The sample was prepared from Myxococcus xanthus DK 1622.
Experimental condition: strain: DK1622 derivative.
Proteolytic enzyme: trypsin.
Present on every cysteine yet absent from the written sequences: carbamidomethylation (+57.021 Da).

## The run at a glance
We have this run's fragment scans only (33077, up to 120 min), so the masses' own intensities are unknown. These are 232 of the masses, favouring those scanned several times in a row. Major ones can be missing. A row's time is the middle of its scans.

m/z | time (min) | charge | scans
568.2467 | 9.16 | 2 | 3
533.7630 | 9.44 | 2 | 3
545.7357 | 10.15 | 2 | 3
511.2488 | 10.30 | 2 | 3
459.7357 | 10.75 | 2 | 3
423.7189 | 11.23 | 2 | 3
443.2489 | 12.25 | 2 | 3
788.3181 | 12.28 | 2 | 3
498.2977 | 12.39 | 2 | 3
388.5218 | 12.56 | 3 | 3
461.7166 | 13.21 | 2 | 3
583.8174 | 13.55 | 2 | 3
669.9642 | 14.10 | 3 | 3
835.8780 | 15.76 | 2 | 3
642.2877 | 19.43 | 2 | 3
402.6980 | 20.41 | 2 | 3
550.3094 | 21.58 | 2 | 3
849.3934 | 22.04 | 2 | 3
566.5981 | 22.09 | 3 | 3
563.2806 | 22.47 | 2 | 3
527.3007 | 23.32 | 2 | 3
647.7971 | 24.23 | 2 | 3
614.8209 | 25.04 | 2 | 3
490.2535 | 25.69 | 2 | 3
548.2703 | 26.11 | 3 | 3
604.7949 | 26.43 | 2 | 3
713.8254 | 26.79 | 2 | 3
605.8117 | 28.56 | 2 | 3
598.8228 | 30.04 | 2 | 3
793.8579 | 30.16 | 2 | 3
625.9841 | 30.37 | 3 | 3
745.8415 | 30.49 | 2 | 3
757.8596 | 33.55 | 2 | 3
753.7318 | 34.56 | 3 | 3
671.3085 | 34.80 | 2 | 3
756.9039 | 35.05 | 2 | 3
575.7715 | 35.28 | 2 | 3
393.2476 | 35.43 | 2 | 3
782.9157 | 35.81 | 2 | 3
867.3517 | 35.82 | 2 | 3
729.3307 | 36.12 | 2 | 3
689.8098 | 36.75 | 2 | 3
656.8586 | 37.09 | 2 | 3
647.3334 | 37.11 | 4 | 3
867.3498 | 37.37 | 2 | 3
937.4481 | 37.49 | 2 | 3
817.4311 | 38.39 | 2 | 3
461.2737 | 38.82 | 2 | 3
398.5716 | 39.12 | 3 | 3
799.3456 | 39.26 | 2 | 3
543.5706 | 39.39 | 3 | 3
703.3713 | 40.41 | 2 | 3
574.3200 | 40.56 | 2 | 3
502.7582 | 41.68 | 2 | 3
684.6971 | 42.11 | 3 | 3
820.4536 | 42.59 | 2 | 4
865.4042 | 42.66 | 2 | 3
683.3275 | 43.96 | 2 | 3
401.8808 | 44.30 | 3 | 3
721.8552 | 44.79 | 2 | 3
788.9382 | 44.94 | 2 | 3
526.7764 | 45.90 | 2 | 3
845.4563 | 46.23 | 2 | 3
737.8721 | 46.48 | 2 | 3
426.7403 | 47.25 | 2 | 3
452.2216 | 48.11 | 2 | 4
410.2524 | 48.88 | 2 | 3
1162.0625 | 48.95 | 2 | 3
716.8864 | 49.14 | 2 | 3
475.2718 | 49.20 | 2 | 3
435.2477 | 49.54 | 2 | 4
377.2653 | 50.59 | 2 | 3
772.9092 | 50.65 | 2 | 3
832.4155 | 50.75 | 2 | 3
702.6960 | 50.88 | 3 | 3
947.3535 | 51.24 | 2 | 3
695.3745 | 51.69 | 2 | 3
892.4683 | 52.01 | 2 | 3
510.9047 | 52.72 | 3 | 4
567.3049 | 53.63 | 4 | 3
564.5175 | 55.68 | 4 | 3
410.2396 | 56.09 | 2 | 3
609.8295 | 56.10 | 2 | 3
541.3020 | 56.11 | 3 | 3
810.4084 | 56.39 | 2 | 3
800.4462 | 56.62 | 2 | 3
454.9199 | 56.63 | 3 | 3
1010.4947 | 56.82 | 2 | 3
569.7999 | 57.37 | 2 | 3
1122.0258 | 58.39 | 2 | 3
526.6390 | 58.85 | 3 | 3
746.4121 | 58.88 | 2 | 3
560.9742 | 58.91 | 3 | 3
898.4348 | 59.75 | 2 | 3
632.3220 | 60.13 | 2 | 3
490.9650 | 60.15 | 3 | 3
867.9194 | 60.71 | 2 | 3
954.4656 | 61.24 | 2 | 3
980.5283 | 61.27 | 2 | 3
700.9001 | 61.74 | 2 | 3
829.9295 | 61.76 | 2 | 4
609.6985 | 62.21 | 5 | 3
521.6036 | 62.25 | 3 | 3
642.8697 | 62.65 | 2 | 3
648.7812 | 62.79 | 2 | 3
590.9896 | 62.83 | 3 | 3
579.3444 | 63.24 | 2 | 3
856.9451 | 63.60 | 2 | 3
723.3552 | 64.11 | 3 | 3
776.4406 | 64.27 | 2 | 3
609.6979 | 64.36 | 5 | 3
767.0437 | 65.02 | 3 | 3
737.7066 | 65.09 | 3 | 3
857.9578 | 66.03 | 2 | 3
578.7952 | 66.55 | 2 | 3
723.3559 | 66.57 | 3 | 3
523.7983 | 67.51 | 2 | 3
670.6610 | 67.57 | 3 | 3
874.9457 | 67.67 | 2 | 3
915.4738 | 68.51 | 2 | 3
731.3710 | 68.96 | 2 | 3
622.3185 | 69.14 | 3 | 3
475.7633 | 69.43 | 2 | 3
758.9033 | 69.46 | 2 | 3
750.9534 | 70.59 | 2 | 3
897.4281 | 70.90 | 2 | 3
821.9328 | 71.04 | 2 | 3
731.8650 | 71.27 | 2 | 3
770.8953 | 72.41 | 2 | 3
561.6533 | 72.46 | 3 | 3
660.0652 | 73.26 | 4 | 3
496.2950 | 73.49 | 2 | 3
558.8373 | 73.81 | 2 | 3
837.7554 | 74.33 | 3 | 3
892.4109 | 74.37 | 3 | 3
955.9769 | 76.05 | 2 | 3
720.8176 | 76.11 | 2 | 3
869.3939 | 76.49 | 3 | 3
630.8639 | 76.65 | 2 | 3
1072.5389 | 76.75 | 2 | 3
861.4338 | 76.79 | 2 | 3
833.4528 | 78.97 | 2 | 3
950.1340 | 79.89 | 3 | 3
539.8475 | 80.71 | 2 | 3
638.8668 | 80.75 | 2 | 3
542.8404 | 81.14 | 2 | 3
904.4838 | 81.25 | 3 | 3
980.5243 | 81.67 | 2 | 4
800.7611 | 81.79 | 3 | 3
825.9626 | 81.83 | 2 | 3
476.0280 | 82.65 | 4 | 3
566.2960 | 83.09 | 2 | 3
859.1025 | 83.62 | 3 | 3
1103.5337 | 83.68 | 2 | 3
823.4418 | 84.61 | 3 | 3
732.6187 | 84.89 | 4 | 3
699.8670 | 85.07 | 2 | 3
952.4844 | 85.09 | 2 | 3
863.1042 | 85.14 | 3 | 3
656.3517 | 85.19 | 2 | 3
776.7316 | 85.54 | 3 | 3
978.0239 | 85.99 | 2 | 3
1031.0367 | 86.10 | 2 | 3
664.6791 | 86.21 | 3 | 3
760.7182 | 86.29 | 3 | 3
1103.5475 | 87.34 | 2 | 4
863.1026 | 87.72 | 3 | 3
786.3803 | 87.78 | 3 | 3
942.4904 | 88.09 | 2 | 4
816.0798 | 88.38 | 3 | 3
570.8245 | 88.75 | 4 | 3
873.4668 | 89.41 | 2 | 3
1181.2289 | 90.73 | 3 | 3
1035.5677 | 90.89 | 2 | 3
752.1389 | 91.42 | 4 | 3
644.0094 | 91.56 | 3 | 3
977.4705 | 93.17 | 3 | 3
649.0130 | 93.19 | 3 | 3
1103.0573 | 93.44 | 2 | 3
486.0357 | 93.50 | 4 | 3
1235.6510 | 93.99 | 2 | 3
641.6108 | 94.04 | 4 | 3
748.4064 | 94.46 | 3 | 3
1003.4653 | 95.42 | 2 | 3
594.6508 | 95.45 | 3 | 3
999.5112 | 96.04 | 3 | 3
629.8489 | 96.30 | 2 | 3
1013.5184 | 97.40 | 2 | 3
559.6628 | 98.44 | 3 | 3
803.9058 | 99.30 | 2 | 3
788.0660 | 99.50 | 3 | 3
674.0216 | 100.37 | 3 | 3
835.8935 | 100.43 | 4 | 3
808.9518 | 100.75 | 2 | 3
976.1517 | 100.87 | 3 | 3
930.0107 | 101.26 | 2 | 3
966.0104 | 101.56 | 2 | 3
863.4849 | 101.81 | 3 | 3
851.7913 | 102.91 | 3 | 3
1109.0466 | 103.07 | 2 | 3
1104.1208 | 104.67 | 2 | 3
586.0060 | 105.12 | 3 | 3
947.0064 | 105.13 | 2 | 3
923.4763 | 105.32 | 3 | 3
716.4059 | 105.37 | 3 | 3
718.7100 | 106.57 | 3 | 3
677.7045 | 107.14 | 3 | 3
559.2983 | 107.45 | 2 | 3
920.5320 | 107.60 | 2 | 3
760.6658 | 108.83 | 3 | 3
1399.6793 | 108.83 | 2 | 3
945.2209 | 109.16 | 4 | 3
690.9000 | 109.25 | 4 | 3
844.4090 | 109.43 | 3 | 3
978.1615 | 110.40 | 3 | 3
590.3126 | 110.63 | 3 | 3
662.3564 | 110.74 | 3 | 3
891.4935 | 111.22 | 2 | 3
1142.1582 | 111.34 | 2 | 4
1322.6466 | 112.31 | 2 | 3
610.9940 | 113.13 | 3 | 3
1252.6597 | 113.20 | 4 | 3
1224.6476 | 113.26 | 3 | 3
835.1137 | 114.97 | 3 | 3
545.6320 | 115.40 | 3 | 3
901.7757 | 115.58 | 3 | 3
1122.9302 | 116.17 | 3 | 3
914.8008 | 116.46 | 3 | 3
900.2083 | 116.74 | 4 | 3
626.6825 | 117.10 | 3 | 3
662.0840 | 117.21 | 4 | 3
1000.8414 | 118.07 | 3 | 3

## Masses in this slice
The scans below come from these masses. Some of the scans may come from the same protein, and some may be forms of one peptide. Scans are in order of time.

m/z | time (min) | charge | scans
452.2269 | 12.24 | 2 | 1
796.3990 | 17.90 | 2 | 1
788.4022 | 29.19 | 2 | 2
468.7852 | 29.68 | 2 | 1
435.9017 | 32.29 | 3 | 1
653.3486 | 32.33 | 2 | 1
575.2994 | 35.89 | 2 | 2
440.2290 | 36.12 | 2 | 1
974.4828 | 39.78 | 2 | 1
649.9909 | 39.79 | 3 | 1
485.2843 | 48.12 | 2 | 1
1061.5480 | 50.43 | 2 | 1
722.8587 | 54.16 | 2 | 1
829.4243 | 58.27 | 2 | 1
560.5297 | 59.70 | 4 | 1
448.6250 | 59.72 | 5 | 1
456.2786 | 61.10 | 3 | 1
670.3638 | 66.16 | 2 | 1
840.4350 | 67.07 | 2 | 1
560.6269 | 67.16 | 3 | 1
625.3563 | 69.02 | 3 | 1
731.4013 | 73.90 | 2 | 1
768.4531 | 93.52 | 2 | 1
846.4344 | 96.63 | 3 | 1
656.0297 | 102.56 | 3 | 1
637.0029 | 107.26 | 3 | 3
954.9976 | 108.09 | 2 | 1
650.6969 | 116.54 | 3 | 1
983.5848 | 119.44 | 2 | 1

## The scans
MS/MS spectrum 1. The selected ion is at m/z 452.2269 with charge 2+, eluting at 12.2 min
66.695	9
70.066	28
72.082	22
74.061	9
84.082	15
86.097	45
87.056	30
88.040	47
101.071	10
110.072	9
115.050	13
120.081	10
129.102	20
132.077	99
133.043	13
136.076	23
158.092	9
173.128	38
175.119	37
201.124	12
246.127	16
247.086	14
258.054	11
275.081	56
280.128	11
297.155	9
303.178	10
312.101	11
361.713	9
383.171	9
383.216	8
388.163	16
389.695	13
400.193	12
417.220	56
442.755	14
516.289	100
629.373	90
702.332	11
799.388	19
Match: NCLVNQR
Probability: 99%
From: PilT (pilT, Q6LE25)
Matched peaks: 72.08 is immonium V, 86.10 is immonium L/I, 87.06 is a_1+, 101.07 is immonium Q, 133.04 is immonium C(cam), 158.09 is y_1-NH3+, 175.12 is y_1+, 247.09 is a_2+, 258.05 is b_2-NH3+, 275.08 is b_2+, 303.18 is y_2+, 388.16 is b_3+, 400.19 is y_3-NH3+, 417.22 is y_3+, 516.29 is y_4+, 629.37 is y_5+

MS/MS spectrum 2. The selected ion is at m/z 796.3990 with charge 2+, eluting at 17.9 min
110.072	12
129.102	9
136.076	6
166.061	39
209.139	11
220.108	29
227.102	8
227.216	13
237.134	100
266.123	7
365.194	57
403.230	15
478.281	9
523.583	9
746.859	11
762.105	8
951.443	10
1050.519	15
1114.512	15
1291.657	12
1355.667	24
Match: VHQIYSSM[Oxidation]QVGQAK
Probability: 90%
From: PilT (pilT, Q6LE25)
Matched peaks: 110.07 is immonium H, 129.10 is y_1-H2O+, 136.08 is immonium Y, 209.14 is a_2+, 237.13 is b_2+, 266.12 is internal HQ, 365.19 is b_3+, 403.23 is y_4+, 478.28 is b_4+, 746.86 is y_13++, 951.44 is y_9+, 1050.52 is y_10-CH4SO+, 1114.51 is y_10+, 1291.66 is y_12-CH4SO+, 1355.67 is y_12+

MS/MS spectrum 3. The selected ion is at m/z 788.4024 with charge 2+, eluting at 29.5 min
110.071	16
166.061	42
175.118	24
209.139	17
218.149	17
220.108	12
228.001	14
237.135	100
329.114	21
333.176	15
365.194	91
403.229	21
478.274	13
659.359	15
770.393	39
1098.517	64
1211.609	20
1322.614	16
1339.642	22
Compared with scan 2, the neutral mass is about 15.99 Da lighter. Recurring here: scan 2's b_2+, b_3+, b_4+ and y_4+. Moved by the same mass: scan 2's y_10+ to 1098.52.
Match: VHQIYSSMQVGQAK
Probability: 90%
From: PilT (pilT, Q6LE25)
Matched peaks: 110.07 is immonium H, 209.14 is a_2+, 218.15 is y_2+, 237.14 is b_2+, 365.19 is b_3+, 403.23 is y_4+, 478.27 is b_4+, 1098.52 is y_10+, 1211.61 is y_11+, 1339.64 is y_12+

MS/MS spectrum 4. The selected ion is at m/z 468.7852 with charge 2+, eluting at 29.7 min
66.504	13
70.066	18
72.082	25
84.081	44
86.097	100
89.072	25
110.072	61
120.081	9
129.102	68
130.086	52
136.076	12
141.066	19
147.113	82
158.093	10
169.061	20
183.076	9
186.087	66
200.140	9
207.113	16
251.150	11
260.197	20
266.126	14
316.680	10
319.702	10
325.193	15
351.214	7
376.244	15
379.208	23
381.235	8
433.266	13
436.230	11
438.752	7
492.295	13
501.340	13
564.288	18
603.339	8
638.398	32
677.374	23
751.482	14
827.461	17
Match: ANLHQLLK
Probability: 99%
From: PilT (pilT, Q6LE25)
Matched peaks: 84.08 is immonium K-NH3, 86.10 is immonium L/I, 110.07 is immonium H, 129.10 is y_1-H2O+, 130.09 is y_1-NH3+, 147.11 is y_1+, 158.09 is a_2+, 169.06 is b_2-NH3+, 186.09 is b_2+, 251.15 is internal LH, 260.20 is y_2+, 266.13 is internal HQ, 319.70 is y_5++, 376.24 is y_6++, 379.21 is internal LHQ, 433.27 is y_7++, 436.23 is b_4+, 492.30 is internal LHQL, 501.34 is y_4+, 564.29 is b_5+, 638.40 is y_5+, 677.37 is b_6+, 751.48 is y_6+

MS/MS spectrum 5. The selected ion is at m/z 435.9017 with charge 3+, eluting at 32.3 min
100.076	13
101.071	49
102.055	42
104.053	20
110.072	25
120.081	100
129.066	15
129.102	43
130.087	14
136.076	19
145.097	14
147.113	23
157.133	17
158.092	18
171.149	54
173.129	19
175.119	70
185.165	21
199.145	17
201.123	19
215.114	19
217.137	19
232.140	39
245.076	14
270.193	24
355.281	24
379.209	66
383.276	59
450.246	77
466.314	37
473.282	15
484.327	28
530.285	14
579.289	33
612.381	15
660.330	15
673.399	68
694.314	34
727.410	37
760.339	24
Match: RLITQDEAFGR
Probability: 99%
From: PilT (pilT, Q6LE25)
Matched peaks: 101.07 is immonium Q, 102.06 is immonium E, 120.08 is immonium F, 158.09 is y_1-NH3+, 175.12 is y_1+, 215.11 is y_2-NH3+, 232.14 is y_2+, 245.08 is internal DE, 270.19 is b_2+, 355.28 is a_3+, 379.21 is y_3+, 383.28 is b_3+, 450.25 is y_4+, 466.31 is b_4-H2O+, 484.33 is b_4+, 579.29 is y_5+, 612.38 is b_5+, 694.31 is y_6+, 727.41 is b_6+

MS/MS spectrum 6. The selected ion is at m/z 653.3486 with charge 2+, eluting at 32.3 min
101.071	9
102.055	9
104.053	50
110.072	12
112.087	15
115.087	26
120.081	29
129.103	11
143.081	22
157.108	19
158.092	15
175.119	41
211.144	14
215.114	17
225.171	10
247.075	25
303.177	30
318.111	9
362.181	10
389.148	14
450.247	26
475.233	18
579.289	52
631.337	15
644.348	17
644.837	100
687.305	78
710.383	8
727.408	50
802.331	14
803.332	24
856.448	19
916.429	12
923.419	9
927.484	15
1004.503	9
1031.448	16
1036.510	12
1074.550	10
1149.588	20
Same neutral mass as scan 5, in a different charge state and at about the same time. Shared peaks include scan 5's b_6+, y_1+, y_4+ and y_5+.
Match: RLITQDEAFGR
Probability: 99%
From: PilT (pilT, Q6LE25)
Matched peaks: 101.07 is immonium Q, 102.06 is immonium E, 112.09 is immonium R-NH3, 120.08 is immonium F, 157.11 is y_1-H2O+, 158.09 is y_1-NH3+, 175.12 is y_1+, 215.11 is y_2-NH3+, 362.18 is y_3-NH3+, 450.25 is y_4+, 579.29 is y_5+, 644.35 is p-H2O++, 644.84 is p-NH3++, 710.38 is b_6-NH3+, 727.41 is b_6+, 856.45 is b_7+, 923.42 is y_8+, 927.48 is b_8+, 1036.51 is y_9+, 1074.55 is b_9+, 1149.59 is y_10+
Looks chimeric with: AAMDLDPDGDGAR, 2+, precursor 652.28. Ions: 143.08 is b_2+, 303.18 is y_3+, 389.15 is b_4+, 687.31 is y_7+, 802.33 is y_8+

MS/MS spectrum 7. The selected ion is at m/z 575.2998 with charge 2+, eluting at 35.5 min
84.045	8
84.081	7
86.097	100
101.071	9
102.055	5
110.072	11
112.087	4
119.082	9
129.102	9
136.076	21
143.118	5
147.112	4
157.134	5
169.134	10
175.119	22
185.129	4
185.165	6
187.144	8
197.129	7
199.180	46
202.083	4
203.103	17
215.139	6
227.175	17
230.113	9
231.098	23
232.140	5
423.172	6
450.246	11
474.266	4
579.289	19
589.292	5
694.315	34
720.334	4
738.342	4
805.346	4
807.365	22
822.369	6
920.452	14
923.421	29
Compared with scan 6, the neutral mass is about 156.10 Da lighter. Recurring here: scan 6's y_1+, y_4+, y_5+ and y_8+.
Match: LITQDEAFGR
Probability: 99%
From: PilT (pilT, Q6LE25)
Matched peaks: 84.05 is immonium E-H2O, 86.10 is immonium L/I, 101.07 is immonium Q, 102.06 is immonium E, 112.09 is immonium R-NH3, 175.12 is y_1+, 187.14 is internal IT-CO, 197.13 is internal IT-H2O, 199.18 is a_2+, 215.14 is internal IT, 227.18 is b_2+, 230.11 is internal TQ, 232.14 is y_2+, 450.25 is y_4+, 579.29 is y_5+, 694.32 is y_6+, 805.35 is y_7-NH3+, 822.37 is y_7+, 923.42 is y_8+
Looks chimeric with: TEISMDEAVR, 2+, precursor 575.77. Ions: 231.10 is b_2+, 474.27 is y_4+, 589.29 is y_5+, 720.33 is y_6+, 807.37 is y_7+, 920.45 is y_8+

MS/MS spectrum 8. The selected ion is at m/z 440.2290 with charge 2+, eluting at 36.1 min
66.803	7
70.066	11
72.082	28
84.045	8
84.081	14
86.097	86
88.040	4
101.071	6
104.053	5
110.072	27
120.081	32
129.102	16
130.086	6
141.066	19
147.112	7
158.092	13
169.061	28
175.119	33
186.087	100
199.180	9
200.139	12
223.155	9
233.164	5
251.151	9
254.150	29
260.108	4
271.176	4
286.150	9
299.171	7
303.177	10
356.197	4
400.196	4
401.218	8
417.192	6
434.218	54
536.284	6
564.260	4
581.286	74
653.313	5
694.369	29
Match: ANIFMQR
Probability: 99%
From: PilT (pilT, Q6LE25)
Matched peaks: 84.05 is immonium Q-NH3, 86.10 is immonium L/I, 101.07 is immonium Q, 104.05 is immonium M, 120.08 is immonium F, 158.09 is a_2+, 169.06 is b_2-NH3+, 175.12 is y_1+, 186.09 is b_2+, 260.11 is internal MQ, 271.18 is a_3+, 286.15 is y_2-NH3+, 299.17 is b_3+, 303.18 is y_2+, 417.19 is y_3-NH3+, 434.22 is y_3+, 564.26 is y_4-NH3+, 581.29 is y_4+, 694.37 is y_5+

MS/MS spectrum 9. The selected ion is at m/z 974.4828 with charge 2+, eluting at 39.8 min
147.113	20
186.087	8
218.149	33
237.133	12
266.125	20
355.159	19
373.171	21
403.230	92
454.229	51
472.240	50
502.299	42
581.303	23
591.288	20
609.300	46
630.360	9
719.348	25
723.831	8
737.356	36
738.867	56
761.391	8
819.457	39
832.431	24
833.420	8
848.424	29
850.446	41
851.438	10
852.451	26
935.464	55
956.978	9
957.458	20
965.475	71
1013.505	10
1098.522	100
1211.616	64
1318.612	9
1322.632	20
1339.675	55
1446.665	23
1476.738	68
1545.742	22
Relative to scan 3, the neutral mass is about 372.16 Da heavier. The peaks in common include that scan's y_2+, y_4+, y_10+ and y_11+. Shifted by that mass: that scan's b_2+ to 609.30 (b_5+ here), b_3+ to 737.36 (b_6+ here), b_4+ to 850.45 (b_7+ here).
Match: EDKVHQIYSSMQVGQAK
Probability: 99%
From: PilT (pilT, Q6LE25)
Matched peaks: 147.11 is y_1+, 186.09 is internal GQ, 218.15 is y_2+, 237.13 is internal VH, 266.13 is internal HQ, 355.16 is b_3-H2O+, 373.17 is b_3+, 403.23 is y_4+, 454.23 is b_4-H2O+, 472.24 is b_4+, 502.30 is y_5+, 581.30 is a_5+, 591.29 is b_5-H2O+, 609.30 is b_5+, 630.36 is y_6+, 719.35 is b_6-H2O+, 723.83 is b_12++, 737.36 is b_6+, 738.87 is y_13++, 761.39 is y_7+, 832.43 is b_7-H2O+, 833.42 is b_7-NH3+, 848.42 is y_8+, 850.45 is b_7+, 852.45 is y_15++, 935.46 is y_9+, 965.48 is p-H2O++, 1013.51 is b_8+, 1098.52 is y_10+, 1211.62 is y_11+, 1318.61 is b_11+, 1322.63 is y_12-NH3+, 1339.68 is y_12+, 1446.67 is b_12+, 1476.74 is y_13+, 1545.74 is b_13+

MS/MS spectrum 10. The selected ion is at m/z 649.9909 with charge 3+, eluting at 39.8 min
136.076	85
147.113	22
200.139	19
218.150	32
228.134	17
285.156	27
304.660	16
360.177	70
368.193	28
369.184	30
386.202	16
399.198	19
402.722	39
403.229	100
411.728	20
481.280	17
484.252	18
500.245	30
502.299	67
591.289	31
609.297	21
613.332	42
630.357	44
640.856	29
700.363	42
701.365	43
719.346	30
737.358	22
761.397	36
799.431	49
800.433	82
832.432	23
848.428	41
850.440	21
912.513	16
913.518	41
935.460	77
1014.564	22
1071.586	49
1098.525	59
Same neutral mass as scan 9, at another charge and at about the same time. The peaks in common include that scan's y_2+, y_4+, y_5+, y_6+, y_7+, y_8+, y_9+ and y_10+.
Match: EDKVHQIYSSMQVGQAK
Probability: 99%
From: PilT (pilT, Q6LE25)
Matched peaks: 136.08 is immonium Y, 147.11 is y_1+, 200.14 is y_2-H2O+, 218.15 is y_2+, 360.18 is b_6-H2O++, 369.18 is b_6++, 386.20 is y_4-NH3+, 403.23 is y_4+, 502.30 is y_5+, 591.29 is b_5-H2O+, 609.30 is b_5+, 613.33 is y_6-NH3+, 630.36 is y_6+, 719.35 is b_6-H2O+, 737.36 is b_6+, 761.40 is y_7+, 832.43 is b_7-H2O+, 848.43 is y_8+, 850.44 is b_7+, 935.46 is y_9+, 1098.53 is y_10+
Looks chimeric with: GGIGTIVTVTHDK, 2+, precursor 649.36. Ions: 228.13 is b_3+, 285.16 is b_4+, 399.20 is y_3+, 500.25 is y_4+, 700.36 is y_6+, 799.43 is y_7+, 912.51 is y_8+

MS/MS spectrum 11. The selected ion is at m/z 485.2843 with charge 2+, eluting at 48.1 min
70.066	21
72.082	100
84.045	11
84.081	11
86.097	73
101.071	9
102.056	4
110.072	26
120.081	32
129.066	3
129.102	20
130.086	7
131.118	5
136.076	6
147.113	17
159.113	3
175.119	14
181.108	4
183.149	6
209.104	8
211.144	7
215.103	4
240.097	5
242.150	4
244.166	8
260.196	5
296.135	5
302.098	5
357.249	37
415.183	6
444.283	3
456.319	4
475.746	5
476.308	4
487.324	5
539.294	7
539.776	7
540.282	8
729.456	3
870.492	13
Match: VDGELVPLK
Probability: 99%
From: PilT (pilT, Q6LE25)
Matched peaks: 70.07 is immonium P, 72.08 is immonium V, 84.05 is immonium E-H2O, 84.08 is immonium K-NH3, 86.10 is immonium L/I, 102.06 is immonium E, 129.10 is y_1-H2O+, 130.09 is y_1-NH3+, 147.11 is y_1+, 183.15 is internal PL-CO, 211.14 is internal PL, 215.10 is b_2+, 260.20 is y_2+, 302.10 is internal DGE, 357.25 is y_3+, 415.18 is internal DGEL, 456.32 is y_4+, 870.49 is y_8+

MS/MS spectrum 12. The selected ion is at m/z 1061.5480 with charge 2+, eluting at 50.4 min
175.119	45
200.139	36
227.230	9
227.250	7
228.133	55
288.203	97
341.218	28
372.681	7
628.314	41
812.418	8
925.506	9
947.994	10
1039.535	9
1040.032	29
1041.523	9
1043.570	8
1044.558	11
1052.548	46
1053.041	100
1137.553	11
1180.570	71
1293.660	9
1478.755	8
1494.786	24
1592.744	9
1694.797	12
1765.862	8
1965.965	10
Match: NILATGGGGALPGMQRPGGGAGGR
Probability: 90%
From: PilT (pilT, Q6LE25)
Matched peaks: 175.12 is y_1+, 200.14 is a_2+, 228.13 is b_2+, 341.22 is b_3+, 628.31 is y_8+, 812.42 is b_10+, 925.51 is b_11+, 947.99 is y_22++, 1052.55 is p-H2O++, 1053.04 is p-NH3++, 1180.57 is y_13-NH3+, 1293.66 is y_14-NH3+, 1494.79 is b_16+, 1592.74 is y_19-NH3+

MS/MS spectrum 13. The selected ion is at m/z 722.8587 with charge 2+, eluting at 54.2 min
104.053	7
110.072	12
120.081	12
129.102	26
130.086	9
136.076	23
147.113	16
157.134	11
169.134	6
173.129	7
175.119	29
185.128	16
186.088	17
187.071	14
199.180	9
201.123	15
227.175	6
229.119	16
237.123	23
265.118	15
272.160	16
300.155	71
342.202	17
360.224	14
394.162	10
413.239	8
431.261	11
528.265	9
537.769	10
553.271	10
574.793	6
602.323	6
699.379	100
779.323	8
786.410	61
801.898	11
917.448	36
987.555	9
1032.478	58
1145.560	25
Match: ADILDMSPGNAGGVK
Probability: 99%
From: Peptide chain release factor 1 (prfA, Q1D2Q9)
Matched peaks: 104.05 is immonium M, 129.10 is y_1-H2O+, 130.09 is y_1-NH3+, 147.11 is y_1+, 186.09 is internal NA, 187.07 is b_2+, 199.18 is internal IL-CO, 201.12 is internal DI-CO, 227.18 is internal IL, 229.12 is internal DI, 272.16 is a_3+, 300.16 is b_3+, 342.20 is internal DIL, 360.22 is y_4+, 413.24 is b_4+, 431.26 is y_5+, 528.27 is b_5+, 602.32 is y_7+, 699.38 is y_8+, 786.41 is y_9+, 917.45 is y_10+, 1032.48 is y_11+, 1145.56 is y_12+

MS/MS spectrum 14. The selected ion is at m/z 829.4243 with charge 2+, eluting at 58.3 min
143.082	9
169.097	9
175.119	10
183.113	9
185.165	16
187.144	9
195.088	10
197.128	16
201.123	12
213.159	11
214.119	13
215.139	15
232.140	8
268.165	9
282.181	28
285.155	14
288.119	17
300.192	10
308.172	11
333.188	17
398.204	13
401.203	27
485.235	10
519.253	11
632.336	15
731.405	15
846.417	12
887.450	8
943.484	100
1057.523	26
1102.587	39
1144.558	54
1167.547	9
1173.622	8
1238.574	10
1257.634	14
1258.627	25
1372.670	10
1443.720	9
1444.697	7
Match: LTADLSNPDVLADSAR
Probability: 99%
From: Peptide chain release factor 1 (prfA, Q1D2Q9)
Matched peaks: 175.12 is y_1+, 183.11 is internal LS-H2O, 185.17 is internal VL-CO, 187.14 is a_2+, 197.13 is b_2-H2O+, 201.12 is internal LS, 213.16 is internal VL, 215.14 is b_2+, 268.17 is b_3-H2O+, 288.12 is internal TAD, 333.19 is y_3+, 401.20 is b_4+, 519.25 is y_5+, 632.34 is y_6+, 731.41 is y_7+, 943.48 is y_9+, 1057.52 is y_10+, 1144.56 is y_11+, 1257.63 is y_12+, 1372.67 is y_13+, 1443.72 is y_14+

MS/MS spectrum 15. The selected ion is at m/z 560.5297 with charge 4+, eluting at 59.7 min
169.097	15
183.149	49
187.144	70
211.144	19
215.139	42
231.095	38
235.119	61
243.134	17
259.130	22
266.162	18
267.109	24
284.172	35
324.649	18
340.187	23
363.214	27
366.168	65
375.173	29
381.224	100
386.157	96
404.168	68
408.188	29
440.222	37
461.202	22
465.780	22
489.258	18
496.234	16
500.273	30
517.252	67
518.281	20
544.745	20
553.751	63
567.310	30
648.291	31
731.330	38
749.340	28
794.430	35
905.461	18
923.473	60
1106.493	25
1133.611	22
Match: HEHIMTIEDPIEYLHPHK
Probability: 99%
From: PilT (pilT, Q6LE25)
Matched peaks: 183.15 is internal PI-CO, 187.14 is internal TI-CO, 211.14 is internal PI, 215.14 is internal TI, 235.12 is internal HP, 243.13 is internal IE, 259.13 is b_4++, 266.16 is y_2-H2O+, 267.11 is b_2+, 284.17 is y_2+, 324.65 is b_5++, 340.19 is internal PIE, 363.21 is y_3-H2O+, 366.17 is b_6-H2O++, 375.17 is b_6++, 381.22 is y_3+, 386.16 is b_3-H2O+, 404.17 is b_3+, 489.26 is a_4+, 496.23 is b_8++, 500.27 is y_4-H2O+, 517.25 is b_4+, 518.28 is y_4+, 544.75 is b_9-H2O++, 553.75 is b_9++, 567.31 is y_9++, 648.29 is b_5+, 731.33 is b_6-H2O+, 749.34 is b_6+, 794.43 is y_6+, 905.46 is y_7-H2O+, 923.47 is y_7+, 1106.49 is b_9+, 1133.61 is y_9+

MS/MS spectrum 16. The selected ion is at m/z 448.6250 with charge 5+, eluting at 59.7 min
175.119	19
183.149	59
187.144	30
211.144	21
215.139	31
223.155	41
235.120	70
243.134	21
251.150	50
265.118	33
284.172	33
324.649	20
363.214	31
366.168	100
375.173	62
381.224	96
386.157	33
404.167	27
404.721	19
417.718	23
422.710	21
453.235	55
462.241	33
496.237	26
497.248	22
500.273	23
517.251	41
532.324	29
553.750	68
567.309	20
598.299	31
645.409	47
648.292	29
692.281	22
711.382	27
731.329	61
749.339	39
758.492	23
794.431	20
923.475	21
The same neutral mass as scan 15, at another charge and at about the same time. The peaks in common include scan 15's b_6++, b_8++, b_9++, y_2+, y_3+, y_6+, y_7+ and y_9++.
Match: HEHIMTIEDPIEYLHPHK
Probability: 99%
From: PilT (pilT, Q6LE25)
Matched peaks: 183.15 is internal PI-CO, 187.14 is internal TI-CO, 211.14 is internal PI, 215.14 is internal TI, 223.16 is internal HI-CO, 235.12 is internal HP, 243.13 is internal IE, 251.15 is internal HI, 284.17 is y_2+, 324.65 is b_5++, 363.21 is y_3-H2O+, 366.17 is b_6-H2O++, 375.17 is b_6++, 381.22 is y_3+, 386.16 is b_3-H2O+, 404.17 is b_3+, 422.71 is b_7-H2O++, 453.24 is y_7-H2O++, 462.24 is y_7++, 496.24 is b_8++, 500.27 is y_4-H2O+, 517.25 is b_4+, 553.75 is b_9++, 567.31 is y_9++, 648.29 is b_5+, 731.33 is b_6-H2O+, 749.34 is b_6+, 794.43 is y_6+, 923.48 is y_7+

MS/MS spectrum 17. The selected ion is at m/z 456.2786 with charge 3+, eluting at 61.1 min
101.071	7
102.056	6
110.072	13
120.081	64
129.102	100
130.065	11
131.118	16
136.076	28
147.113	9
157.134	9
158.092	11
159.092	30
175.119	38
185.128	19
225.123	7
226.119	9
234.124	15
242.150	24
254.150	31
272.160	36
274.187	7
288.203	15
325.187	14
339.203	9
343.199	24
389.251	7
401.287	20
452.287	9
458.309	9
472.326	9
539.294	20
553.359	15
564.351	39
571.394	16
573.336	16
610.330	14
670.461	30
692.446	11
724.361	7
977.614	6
Match: NFKTALKYILR
Probability: 99%
From: PilT (pilT, Q6LE25)
Matched peaks: 120.08 is immonium F, 136.08 is immonium Y, 158.09 is y_1-NH3+, 175.12 is y_1+, 234.12 is a_2+, 288.20 is y_2+, 401.29 is y_3+, 553.36 is y_9++, 564.35 is y_4+, 692.45 is y_5+, 977.61 is y_8+
Looks chimeric with: RVPADAWDALVR, 3+, precursor 456.92. Ions: 274.19 is y_2+, 458.31 is y_4+, 539.29 is b_5+, 573.34 is y_5+, 610.33 is b_6+

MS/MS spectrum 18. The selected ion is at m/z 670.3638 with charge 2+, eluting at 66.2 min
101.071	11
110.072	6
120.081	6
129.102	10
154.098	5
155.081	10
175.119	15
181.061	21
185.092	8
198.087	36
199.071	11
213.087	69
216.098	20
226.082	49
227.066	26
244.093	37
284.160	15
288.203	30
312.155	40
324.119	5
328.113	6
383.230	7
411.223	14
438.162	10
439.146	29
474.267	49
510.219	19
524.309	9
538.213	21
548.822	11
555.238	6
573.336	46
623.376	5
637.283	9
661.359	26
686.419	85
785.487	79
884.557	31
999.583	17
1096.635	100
Match: QDPDVVLVGELR
Probability: 99%
From: PilT (pilT, Q6LE25)
Matched peaks: 101.07 is a_1+, 175.12 is y_1+, 185.09 is internal DP-CO, 213.09 is internal DP, 216.10 is a_2+, 226.08 is b_2-H2O+, 227.07 is b_2-NH3+, 244.09 is b_2+, 288.20 is y_2+, 312.16 is internal PDV, 324.12 is b_3-NH3+, 328.11 is internal DPD, 411.22 is internal PDVV, 438.16 is b_4-H2O+, 439.15 is b_4-NH3+, 474.27 is y_4+, 524.31 is internal PDVVL, 538.21 is b_5-NH3+, 548.82 is y_10++, 555.24 is b_5+, 573.34 is y_5+, 623.38 is internal PDVVLV, 637.28 is b_6-NH3+, 661.36 is p-H2O++, 686.42 is y_6+, 785.49 is y_7+, 884.56 is y_8+, 999.58 is y_9+, 1096.64 is y_10+

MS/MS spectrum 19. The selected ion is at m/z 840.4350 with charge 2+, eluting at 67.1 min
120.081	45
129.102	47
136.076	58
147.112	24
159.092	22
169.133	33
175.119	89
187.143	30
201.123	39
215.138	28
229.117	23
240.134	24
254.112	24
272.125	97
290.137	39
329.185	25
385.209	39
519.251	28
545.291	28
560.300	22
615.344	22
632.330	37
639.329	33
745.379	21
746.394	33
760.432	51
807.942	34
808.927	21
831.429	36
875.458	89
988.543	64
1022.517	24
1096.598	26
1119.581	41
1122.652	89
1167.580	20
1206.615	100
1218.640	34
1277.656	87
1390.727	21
Match: STTLASMIDKINTER
Probability: 99%
From: PilT (pilT, Q6LE25)
Matched peaks: 175.12 is y_1+, 187.14 is internal TL-CO, 201.12 is internal ID-CO, 215.14 is internal TL, 229.12 is internal ID, 272.13 is b_3-H2O+, 290.14 is b_3+, 385.21 is b_4-H2O+, 519.25 is y_4+, 560.30 is y_9++, 632.33 is y_5+, 639.33 is y_11++, 746.39 is y_13++, 760.43 is y_6+, 831.43 is p-H2O++, 875.46 is y_7+, 988.54 is y_8+, 1119.58 is y_9+, 1206.62 is y_10+, 1277.66 is y_11+, 1390.73 is y_12+

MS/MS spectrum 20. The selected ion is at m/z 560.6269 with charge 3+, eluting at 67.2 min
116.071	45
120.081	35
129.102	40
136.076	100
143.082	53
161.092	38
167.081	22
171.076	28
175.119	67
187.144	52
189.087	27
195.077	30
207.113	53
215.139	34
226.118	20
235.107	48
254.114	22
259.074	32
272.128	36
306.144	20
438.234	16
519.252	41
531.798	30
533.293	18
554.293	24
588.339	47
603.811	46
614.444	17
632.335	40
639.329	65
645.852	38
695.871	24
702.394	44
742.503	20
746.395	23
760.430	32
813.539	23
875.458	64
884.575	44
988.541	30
The same neutral mass as scan 19, at another charge and at about the same time. Shared peaks include that scan's y_1+, y_4+, y_5+, y_6+, y_7+, y_8+, y_11++ and y_13++.
Match: STTLASMIDKINTER
Probability: 99%
From: PilT (pilT, Q6LE25)
Matched peaks: 161.09 is a_2+, 171.08 is b_2-H2O+, 175.12 is y_1+, 189.09 is b_2+, 438.23 is y_7++, 519.25 is y_4+, 603.81 is y_10++, 632.34 is y_5+, 639.33 is y_11++, 695.87 is y_12++, 746.40 is y_13++, 760.43 is y_6+, 875.46 is y_7+, 988.54 is y_8+

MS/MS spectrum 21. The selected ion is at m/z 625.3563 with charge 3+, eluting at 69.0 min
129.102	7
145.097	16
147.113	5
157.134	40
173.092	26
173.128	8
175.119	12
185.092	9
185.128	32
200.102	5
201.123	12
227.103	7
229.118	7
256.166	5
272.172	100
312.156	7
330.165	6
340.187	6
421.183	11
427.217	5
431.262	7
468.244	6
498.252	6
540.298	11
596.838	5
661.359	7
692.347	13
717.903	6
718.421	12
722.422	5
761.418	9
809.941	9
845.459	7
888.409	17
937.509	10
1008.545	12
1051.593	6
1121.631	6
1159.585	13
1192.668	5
Match: AIAPSIEALASQYKGQVK
Probability: 90%
From: Thioredoxin (trx, Q1D902)
Matched peaks: 129.10 is y_1-H2O+, 147.11 is y_1+, 157.13 is a_2+, 185.13 is b_2+, 256.17 is b_3+, 312.16 is internal SIE-H2O, 330.17 is internal SIE, 427.22 is internal PSIE, 431.26 is y_4+, 498.25 is internal PSIEA, 540.30 is y_15+++, 596.84 is y_11++, 661.36 is y_12++, 717.90 is y_13++, 722.42 is y_6+, 761.42 is y_14++, 809.94 is y_15++, 845.46 is y_16++, 937.51 is y_8+, 1008.55 is y_9+, 1121.63 is y_10+, 1192.67 is y_11+

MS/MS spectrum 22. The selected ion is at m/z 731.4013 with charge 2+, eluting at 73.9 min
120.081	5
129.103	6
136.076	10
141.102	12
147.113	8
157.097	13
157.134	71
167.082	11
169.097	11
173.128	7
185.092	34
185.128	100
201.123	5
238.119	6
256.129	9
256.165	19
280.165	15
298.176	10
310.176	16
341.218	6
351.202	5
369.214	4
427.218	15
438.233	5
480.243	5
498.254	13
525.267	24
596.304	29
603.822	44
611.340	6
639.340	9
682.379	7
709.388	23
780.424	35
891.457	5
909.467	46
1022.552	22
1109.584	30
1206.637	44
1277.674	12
Compared with scan 21, this peptide measures about 412.26 Da lighter. The peaks in common include that scan's b_2+, b_3+ and y_1+. Moved by the same mass, divided by the ion's charge: that scan's y_10+ to 709.39 (y_6+ here), y_11+ to 780.42 (y_7+ here), y_15++ to 603.82 (y_11++ here), y_16++ to 639.34 (y_12++ here).
Match: AIAPSIEALASQYK
Probability: 99%
From: Thioredoxin (trx, Q1D902)
Matched peaks: 129.10 is y_1-H2O+, 136.08 is immonium Y, 141.10 is internal AP-CO, 147.11 is y_1+, 157.10 is internal PS-CO, 157.13 is a_2+, 167.08 is internal PS-H2O, 169.10 is internal AP, 173.13 is internal SI-CO, 185.09 is internal PS, 185.13 is b_2+, 201.12 is internal SI, 238.12 is internal APS-H2O, 256.13 is internal APS, 256.17 is b_3+, 280.17 is internal PSI-H2O, 298.18 is internal PSI, 310.18 is y_2+, 369.21 is internal IAPS, 427.22 is internal PSIE, 438.23 is y_3+, 498.25 is internal PSIEA, 525.27 is y_4+, 596.30 is y_5+, 603.82 is y_11++, 611.34 is internal PSIEAL, 639.34 is y_12++, 682.38 is b_7+, 709.39 is y_6+, 780.42 is y_7+, 891.46 is y_8-H2O+, 909.47 is y_8+, 1022.55 is y_9+, 1109.58 is y_10+, 1206.64 is y_11+, 1277.67 is y_12+

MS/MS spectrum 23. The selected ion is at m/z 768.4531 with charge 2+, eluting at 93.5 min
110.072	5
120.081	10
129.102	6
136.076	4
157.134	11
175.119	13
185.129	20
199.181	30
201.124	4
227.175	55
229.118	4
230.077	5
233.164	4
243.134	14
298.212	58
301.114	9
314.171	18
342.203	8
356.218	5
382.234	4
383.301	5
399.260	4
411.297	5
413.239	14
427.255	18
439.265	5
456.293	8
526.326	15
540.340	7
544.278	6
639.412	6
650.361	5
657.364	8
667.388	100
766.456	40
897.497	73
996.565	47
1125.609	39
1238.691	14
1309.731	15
Match: ILALEVMVPNPAIR
Probability: 99%
From: PilT (pilT, Q6LE25)
Matched peaks: 157.13 is internal LA-CO, 175.12 is y_1+, 185.13 is internal LA, 199.18 is a_2+, 201.12 is internal EV-CO, 227.18 is b_2+, 229.12 is internal EV, 243.13 is internal LE, 298.21 is b_3+, 314.17 is internal ALE, 342.20 is internal LEV, 383.30 is a_4+, 411.30 is b_4+, 413.24 is internal ALEV, 427.26 is internal LALE, 439.27 is y_4-NH3+, 456.29 is y_4+, 540.34 is b_5+, 639.41 is b_6+, 650.36 is y_6-NH3+, 667.39 is y_6+, 766.46 is y_7+, 897.50 is y_8+, 996.57 is y_9+, 1125.61 is y_10+, 1238.69 is y_11+, 1309.73 is y_12+

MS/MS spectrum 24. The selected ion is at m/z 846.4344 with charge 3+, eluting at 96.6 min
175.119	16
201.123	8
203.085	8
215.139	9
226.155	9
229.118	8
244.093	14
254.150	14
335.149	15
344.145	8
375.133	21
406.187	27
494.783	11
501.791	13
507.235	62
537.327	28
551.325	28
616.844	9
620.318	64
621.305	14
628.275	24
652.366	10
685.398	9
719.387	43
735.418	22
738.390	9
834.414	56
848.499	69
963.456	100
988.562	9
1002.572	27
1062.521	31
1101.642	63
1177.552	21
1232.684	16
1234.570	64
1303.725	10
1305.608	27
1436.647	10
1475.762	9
Match: IGLTVHNLPGVMAGDVEDVITACR
Probability: 98%
From: Peptide chain release factor 1 (prfA, Q1D2Q9)
Matched peaks: 175.12 is y_1+, 201.12 is internal TV, 203.09 is internal MA, 215.14 is internal LT, 229.12 is internal VE, 244.09 is internal AGD, 254.15 is internal PGV, 335.15 is y_2+, 344.15 is internal DVE, 375.13 is internal MAGD, 406.19 is y_3+, 501.79 is b_10++, 507.24 is y_4+, 551.33 is b_11++, 616.84 is b_12++, 620.32 is y_5+, 652.37 is b_13++, 719.39 is y_6+, 735.42 is b_7+, 738.39 is b_15++, 834.41 is y_7+, 848.50 is b_8+, 963.46 is y_8+, 1002.57 is b_10+, 1062.52 is y_9+, 1101.64 is b_11+, 1177.55 is y_10+, 1232.68 is b_12+, 1234.57 is y_11+, 1303.73 is b_13+, 1305.61 is y_12+, 1436.65 is y_13+, 1475.76 is b_15+

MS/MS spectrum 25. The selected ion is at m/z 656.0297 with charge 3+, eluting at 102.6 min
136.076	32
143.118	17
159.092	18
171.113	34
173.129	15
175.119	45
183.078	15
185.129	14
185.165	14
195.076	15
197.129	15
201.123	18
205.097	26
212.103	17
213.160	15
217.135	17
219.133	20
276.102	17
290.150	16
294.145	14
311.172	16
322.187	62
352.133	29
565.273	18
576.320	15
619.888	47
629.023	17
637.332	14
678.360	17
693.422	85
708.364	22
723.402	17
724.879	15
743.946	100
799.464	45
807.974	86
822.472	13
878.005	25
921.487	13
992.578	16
Match: FGM[Oxidation]QTFNQALAALLLRR
Probability: 90%
From: PilT (pilT, Q6LE25)
Matched peaks: 175.12 is y_1+, 185.13 is internal AL, 205.10 is b_2+, 276.10 is internal M[Oxidation]Q, 352.13 is b_3+, 619.89 is y_11++, 693.42 is y_12++, 743.95 is y_13++, 799.46 is y_14-NH3++, 807.97 is y_14++

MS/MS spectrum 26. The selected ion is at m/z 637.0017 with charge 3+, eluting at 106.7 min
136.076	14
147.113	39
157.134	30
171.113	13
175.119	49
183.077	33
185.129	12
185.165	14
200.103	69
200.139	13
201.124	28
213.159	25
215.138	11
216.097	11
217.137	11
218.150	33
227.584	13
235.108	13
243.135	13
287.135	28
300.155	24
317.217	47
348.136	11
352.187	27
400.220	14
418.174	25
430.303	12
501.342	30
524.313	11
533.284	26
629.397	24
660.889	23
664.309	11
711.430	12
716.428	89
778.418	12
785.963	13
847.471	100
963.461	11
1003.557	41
Match: AQMSFVLEGVMSQALVAK
Probability: 99%
From: PilT (pilT, Q6LE25)
Matched peaks: 147.11 is y_1+, 157.13 is internal AL-CO, 171.11 is internal VA, 183.08 is b_2-NH3+, 185.13 is internal AL, 185.17 is internal VL-CO, 200.10 is b_2+, 200.14 is y_2-H2O+, 201.12 is y_2-NH3+, 213.16 is internal VL, 215.14 is internal LE-CO, 216.10 is internal SQ, 218.15 is y_2+, 235.11 is internal SF, 243.14 is internal LE, 287.14 is internal SQA, 300.16 is internal LEG, 317.22 is y_3+, 400.22 is internal SQAL, 418.17 is b_4+, 430.30 is y_4+, 501.34 is y_5+, 629.40 is y_6+, 664.31 is b_6+, 716.43 is y_7+, 847.47 is y_8+, 963.46 is b_9+, 1003.56 is y_10+

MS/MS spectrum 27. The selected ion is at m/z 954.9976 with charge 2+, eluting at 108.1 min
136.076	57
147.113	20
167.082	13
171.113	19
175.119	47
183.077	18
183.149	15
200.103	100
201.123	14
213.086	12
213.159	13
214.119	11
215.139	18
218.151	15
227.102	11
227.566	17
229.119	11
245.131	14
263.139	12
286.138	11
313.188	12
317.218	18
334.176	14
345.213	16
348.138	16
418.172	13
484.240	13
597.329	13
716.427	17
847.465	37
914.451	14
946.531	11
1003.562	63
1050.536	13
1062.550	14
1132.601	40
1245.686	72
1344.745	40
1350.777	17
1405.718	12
The same neutral mass as scan 26, in a different charge state. The peaks in common include that scan's b_2+, b_4+, y_1+, y_2+, y_3+, y_7+, y_8+ and y_10+.
Match: AQMSFVLEGVMSQALVAK
Probability: 99%
From: PilT (pilT, Q6LE25)
Matched peaks: 147.11 is y_1+, 171.11 is internal VA, 183.08 is b_2-NH3+, 200.10 is b_2+, 201.12 is y_2-NH3+, 213.16 is internal VL, 218.15 is y_2+, 286.14 is internal EGV, 313.19 is internal QAL, 317.22 is y_3+, 334.18 is internal SFV, 418.17 is b_4+, 716.43 is y_7+, 847.47 is y_8+, 946.53 is y_9+, 1003.56 is y_10+, 1132.60 is y_11+, 1245.69 is y_12+, 1344.75 is y_13+

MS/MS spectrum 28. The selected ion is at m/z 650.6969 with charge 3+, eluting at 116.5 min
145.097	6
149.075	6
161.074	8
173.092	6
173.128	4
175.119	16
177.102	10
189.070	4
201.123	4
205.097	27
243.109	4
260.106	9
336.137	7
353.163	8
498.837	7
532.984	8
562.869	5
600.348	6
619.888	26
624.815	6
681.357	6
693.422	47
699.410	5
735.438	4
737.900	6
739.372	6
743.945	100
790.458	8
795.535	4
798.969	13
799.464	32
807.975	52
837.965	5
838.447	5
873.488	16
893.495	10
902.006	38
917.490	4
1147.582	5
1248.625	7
Compared with scan 25, this peptide measures about 16.00 Da lighter. Recurring here: that scan's b_2+, y_1+, y_11++, y_12++, y_13++ and y_14++. Moved by the same mass: scan 25's b_3+ to 336.14.
Match: FGMQTFNQALAALLLRR
Probability: 99%
From: PilT (pilT, Q6LE25)
Matched peaks: 161.07 is internal GM-CO, 175.12 is y_1+, 177.10 is a_2+, 189.07 is internal GM, 205.10 is b_2+, 243.11 is internal NQ, 260.11 is internal MQ, 336.14 is b_3+, 498.84 is y_9++, 562.87 is y_10++, 619.89 is y_11++, 693.42 is y_12++, 735.44 is y_13-NH3++, 743.95 is y_13++, 798.97 is y_14-H2O++, 799.46 is y_14-NH3++, 807.98 is y_14++, 873.49 is y_15++, 893.50 is y_16-NH3++, 902.01 is y_16++
Looks chimeric with: TALQNAASVASLLLTTEAM[Oxidation]VAERPK, 4+, precursor 651.10. Ions: 173.09 is b_2+, 600.35 is y_5+, 699.41 is y_6+, 917.49 is y_8+, 1147.58 is y_10+, 1248.63 is y_11+

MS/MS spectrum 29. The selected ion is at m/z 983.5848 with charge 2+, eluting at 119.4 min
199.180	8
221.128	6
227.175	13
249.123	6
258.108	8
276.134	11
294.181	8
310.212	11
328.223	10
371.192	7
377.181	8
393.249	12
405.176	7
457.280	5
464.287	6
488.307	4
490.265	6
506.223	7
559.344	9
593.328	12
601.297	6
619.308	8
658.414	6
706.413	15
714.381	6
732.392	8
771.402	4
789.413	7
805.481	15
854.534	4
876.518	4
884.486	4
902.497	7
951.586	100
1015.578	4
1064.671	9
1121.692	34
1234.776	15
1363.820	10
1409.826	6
Match: ILTFQELGLPPVVAELVK
Probability: 99%
From: PilT (pilT, Q6LE25)
Matched peaks: 199.18 is a_2+, 221.13 is internal TF-CO, 227.18 is b_2+, 249.12 is internal TF, 258.11 is internal QE, 276.13 is internal FQ, 294.18 is internal PPV, 310.21 is b_3-H2O+, 328.22 is b_3+, 371.19 is internal QEL, 377.18 is internal TFQ, 393.25 is internal PPVV, 405.18 is internal FQE, 457.28 is b_4-H2O+, 464.29 is internal PPVVA, 488.31 is y_4+, 490.27 is internal LTFQ, 506.22 is internal TFQE, 559.34 is y_5+, 593.33 is internal PPVVAE, 658.41 is y_6+, 714.38 is b_6-H2O+, 732.39 is b_6+, 854.53 is y_8+, 884.49 is b_8-H2O+, 902.50 is b_8+, 951.59 is y_9+, 1015.58 is b_9+, 1064.67 is y_10+, 1121.69 is y_11+, 1234.78 is y_12+, 1363.82 is y_13+

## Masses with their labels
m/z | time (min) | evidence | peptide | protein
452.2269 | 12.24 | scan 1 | NCLVNQR | pilT
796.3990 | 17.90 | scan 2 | VHQIYSSM[Oxidation]QVGQAK | pilT
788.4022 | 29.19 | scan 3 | VHQIYSSMQVGQAK | pilT
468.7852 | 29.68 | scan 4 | ANLHQLLK | pilT
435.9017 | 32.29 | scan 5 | RLITQDEAFGR | pilT
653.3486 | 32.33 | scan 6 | RLITQDEAFGR | pilT
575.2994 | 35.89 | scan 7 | LITQDEAFGR | pilT
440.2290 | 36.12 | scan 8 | ANIFMQR | pilT
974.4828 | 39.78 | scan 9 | EDKVHQIYSSMQVGQAK | pilT
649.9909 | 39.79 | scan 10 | EDKVHQIYSSMQVGQAK | pilT
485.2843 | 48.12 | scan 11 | VDGELVPLK | pilT
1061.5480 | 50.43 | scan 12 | NILATGGGGALPGMQRPGGGAGGR | pilT
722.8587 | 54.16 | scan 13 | ADILDMSPGNAGGVK | prfA
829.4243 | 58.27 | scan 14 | LTADLSNPDVLADSAR | prfA
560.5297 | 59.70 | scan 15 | HEHIMTIEDPIEYLHPHK | pilT
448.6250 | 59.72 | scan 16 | HEHIMTIEDPIEYLHPHK | pilT
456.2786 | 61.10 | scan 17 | NFKTALKYILR | pilT
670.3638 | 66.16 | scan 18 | QDPDVVLVGELR | pilT
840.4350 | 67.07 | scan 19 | STTLASMIDKINTER | pilT
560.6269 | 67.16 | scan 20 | STTLASMIDKINTER | pilT
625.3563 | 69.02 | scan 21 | AIAPSIEALASQYKGQVK | trx
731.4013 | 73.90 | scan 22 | AIAPSIEALASQYK | trx
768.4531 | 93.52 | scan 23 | ILALEVMVPNPAIR | pilT
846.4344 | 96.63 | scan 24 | IGLTVHNLPGVMAGDVEDVITACR | prfA
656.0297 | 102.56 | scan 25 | FGM[Oxidation]QTFNQALAALLLRR | pilT
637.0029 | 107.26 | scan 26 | AQMSFVLEGVMSQALVAK | pilT
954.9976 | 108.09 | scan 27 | AQMSFVLEGVMSQALVAK | pilT
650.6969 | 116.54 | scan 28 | FGMQTFNQALAALLLRR | pilT
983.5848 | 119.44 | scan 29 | ILTFQELGLPPVVAELVK | pilT

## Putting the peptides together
- Scans 1, 2, 3, 4, 5, 6, 7, 8, 9, 10, 11, 12, 15, 16, 17, 18, 19, 20, 23, 25, 26, 27, 28 and 29: 17 peptides of PilT (pilT, Q6LE25). These scans cover residues 2-9, 31-39, 84-90, 104-121, 138-177, 185-207, 255-272, 279-292, 297-340 and 349-372 of its 372 residues.
- Scans 13, 14 and 24: 3 peptides of Peptide chain release factor 1 (prfA, Q1D2Q9). These scans cover residues 15-30, 144-158 and 319-342 of its 362 residues.
- Scans 21 and 22: 2 peptides of Thioredoxin (trx, Q1D902). These scans cover residues 39-56 of its 110 residues.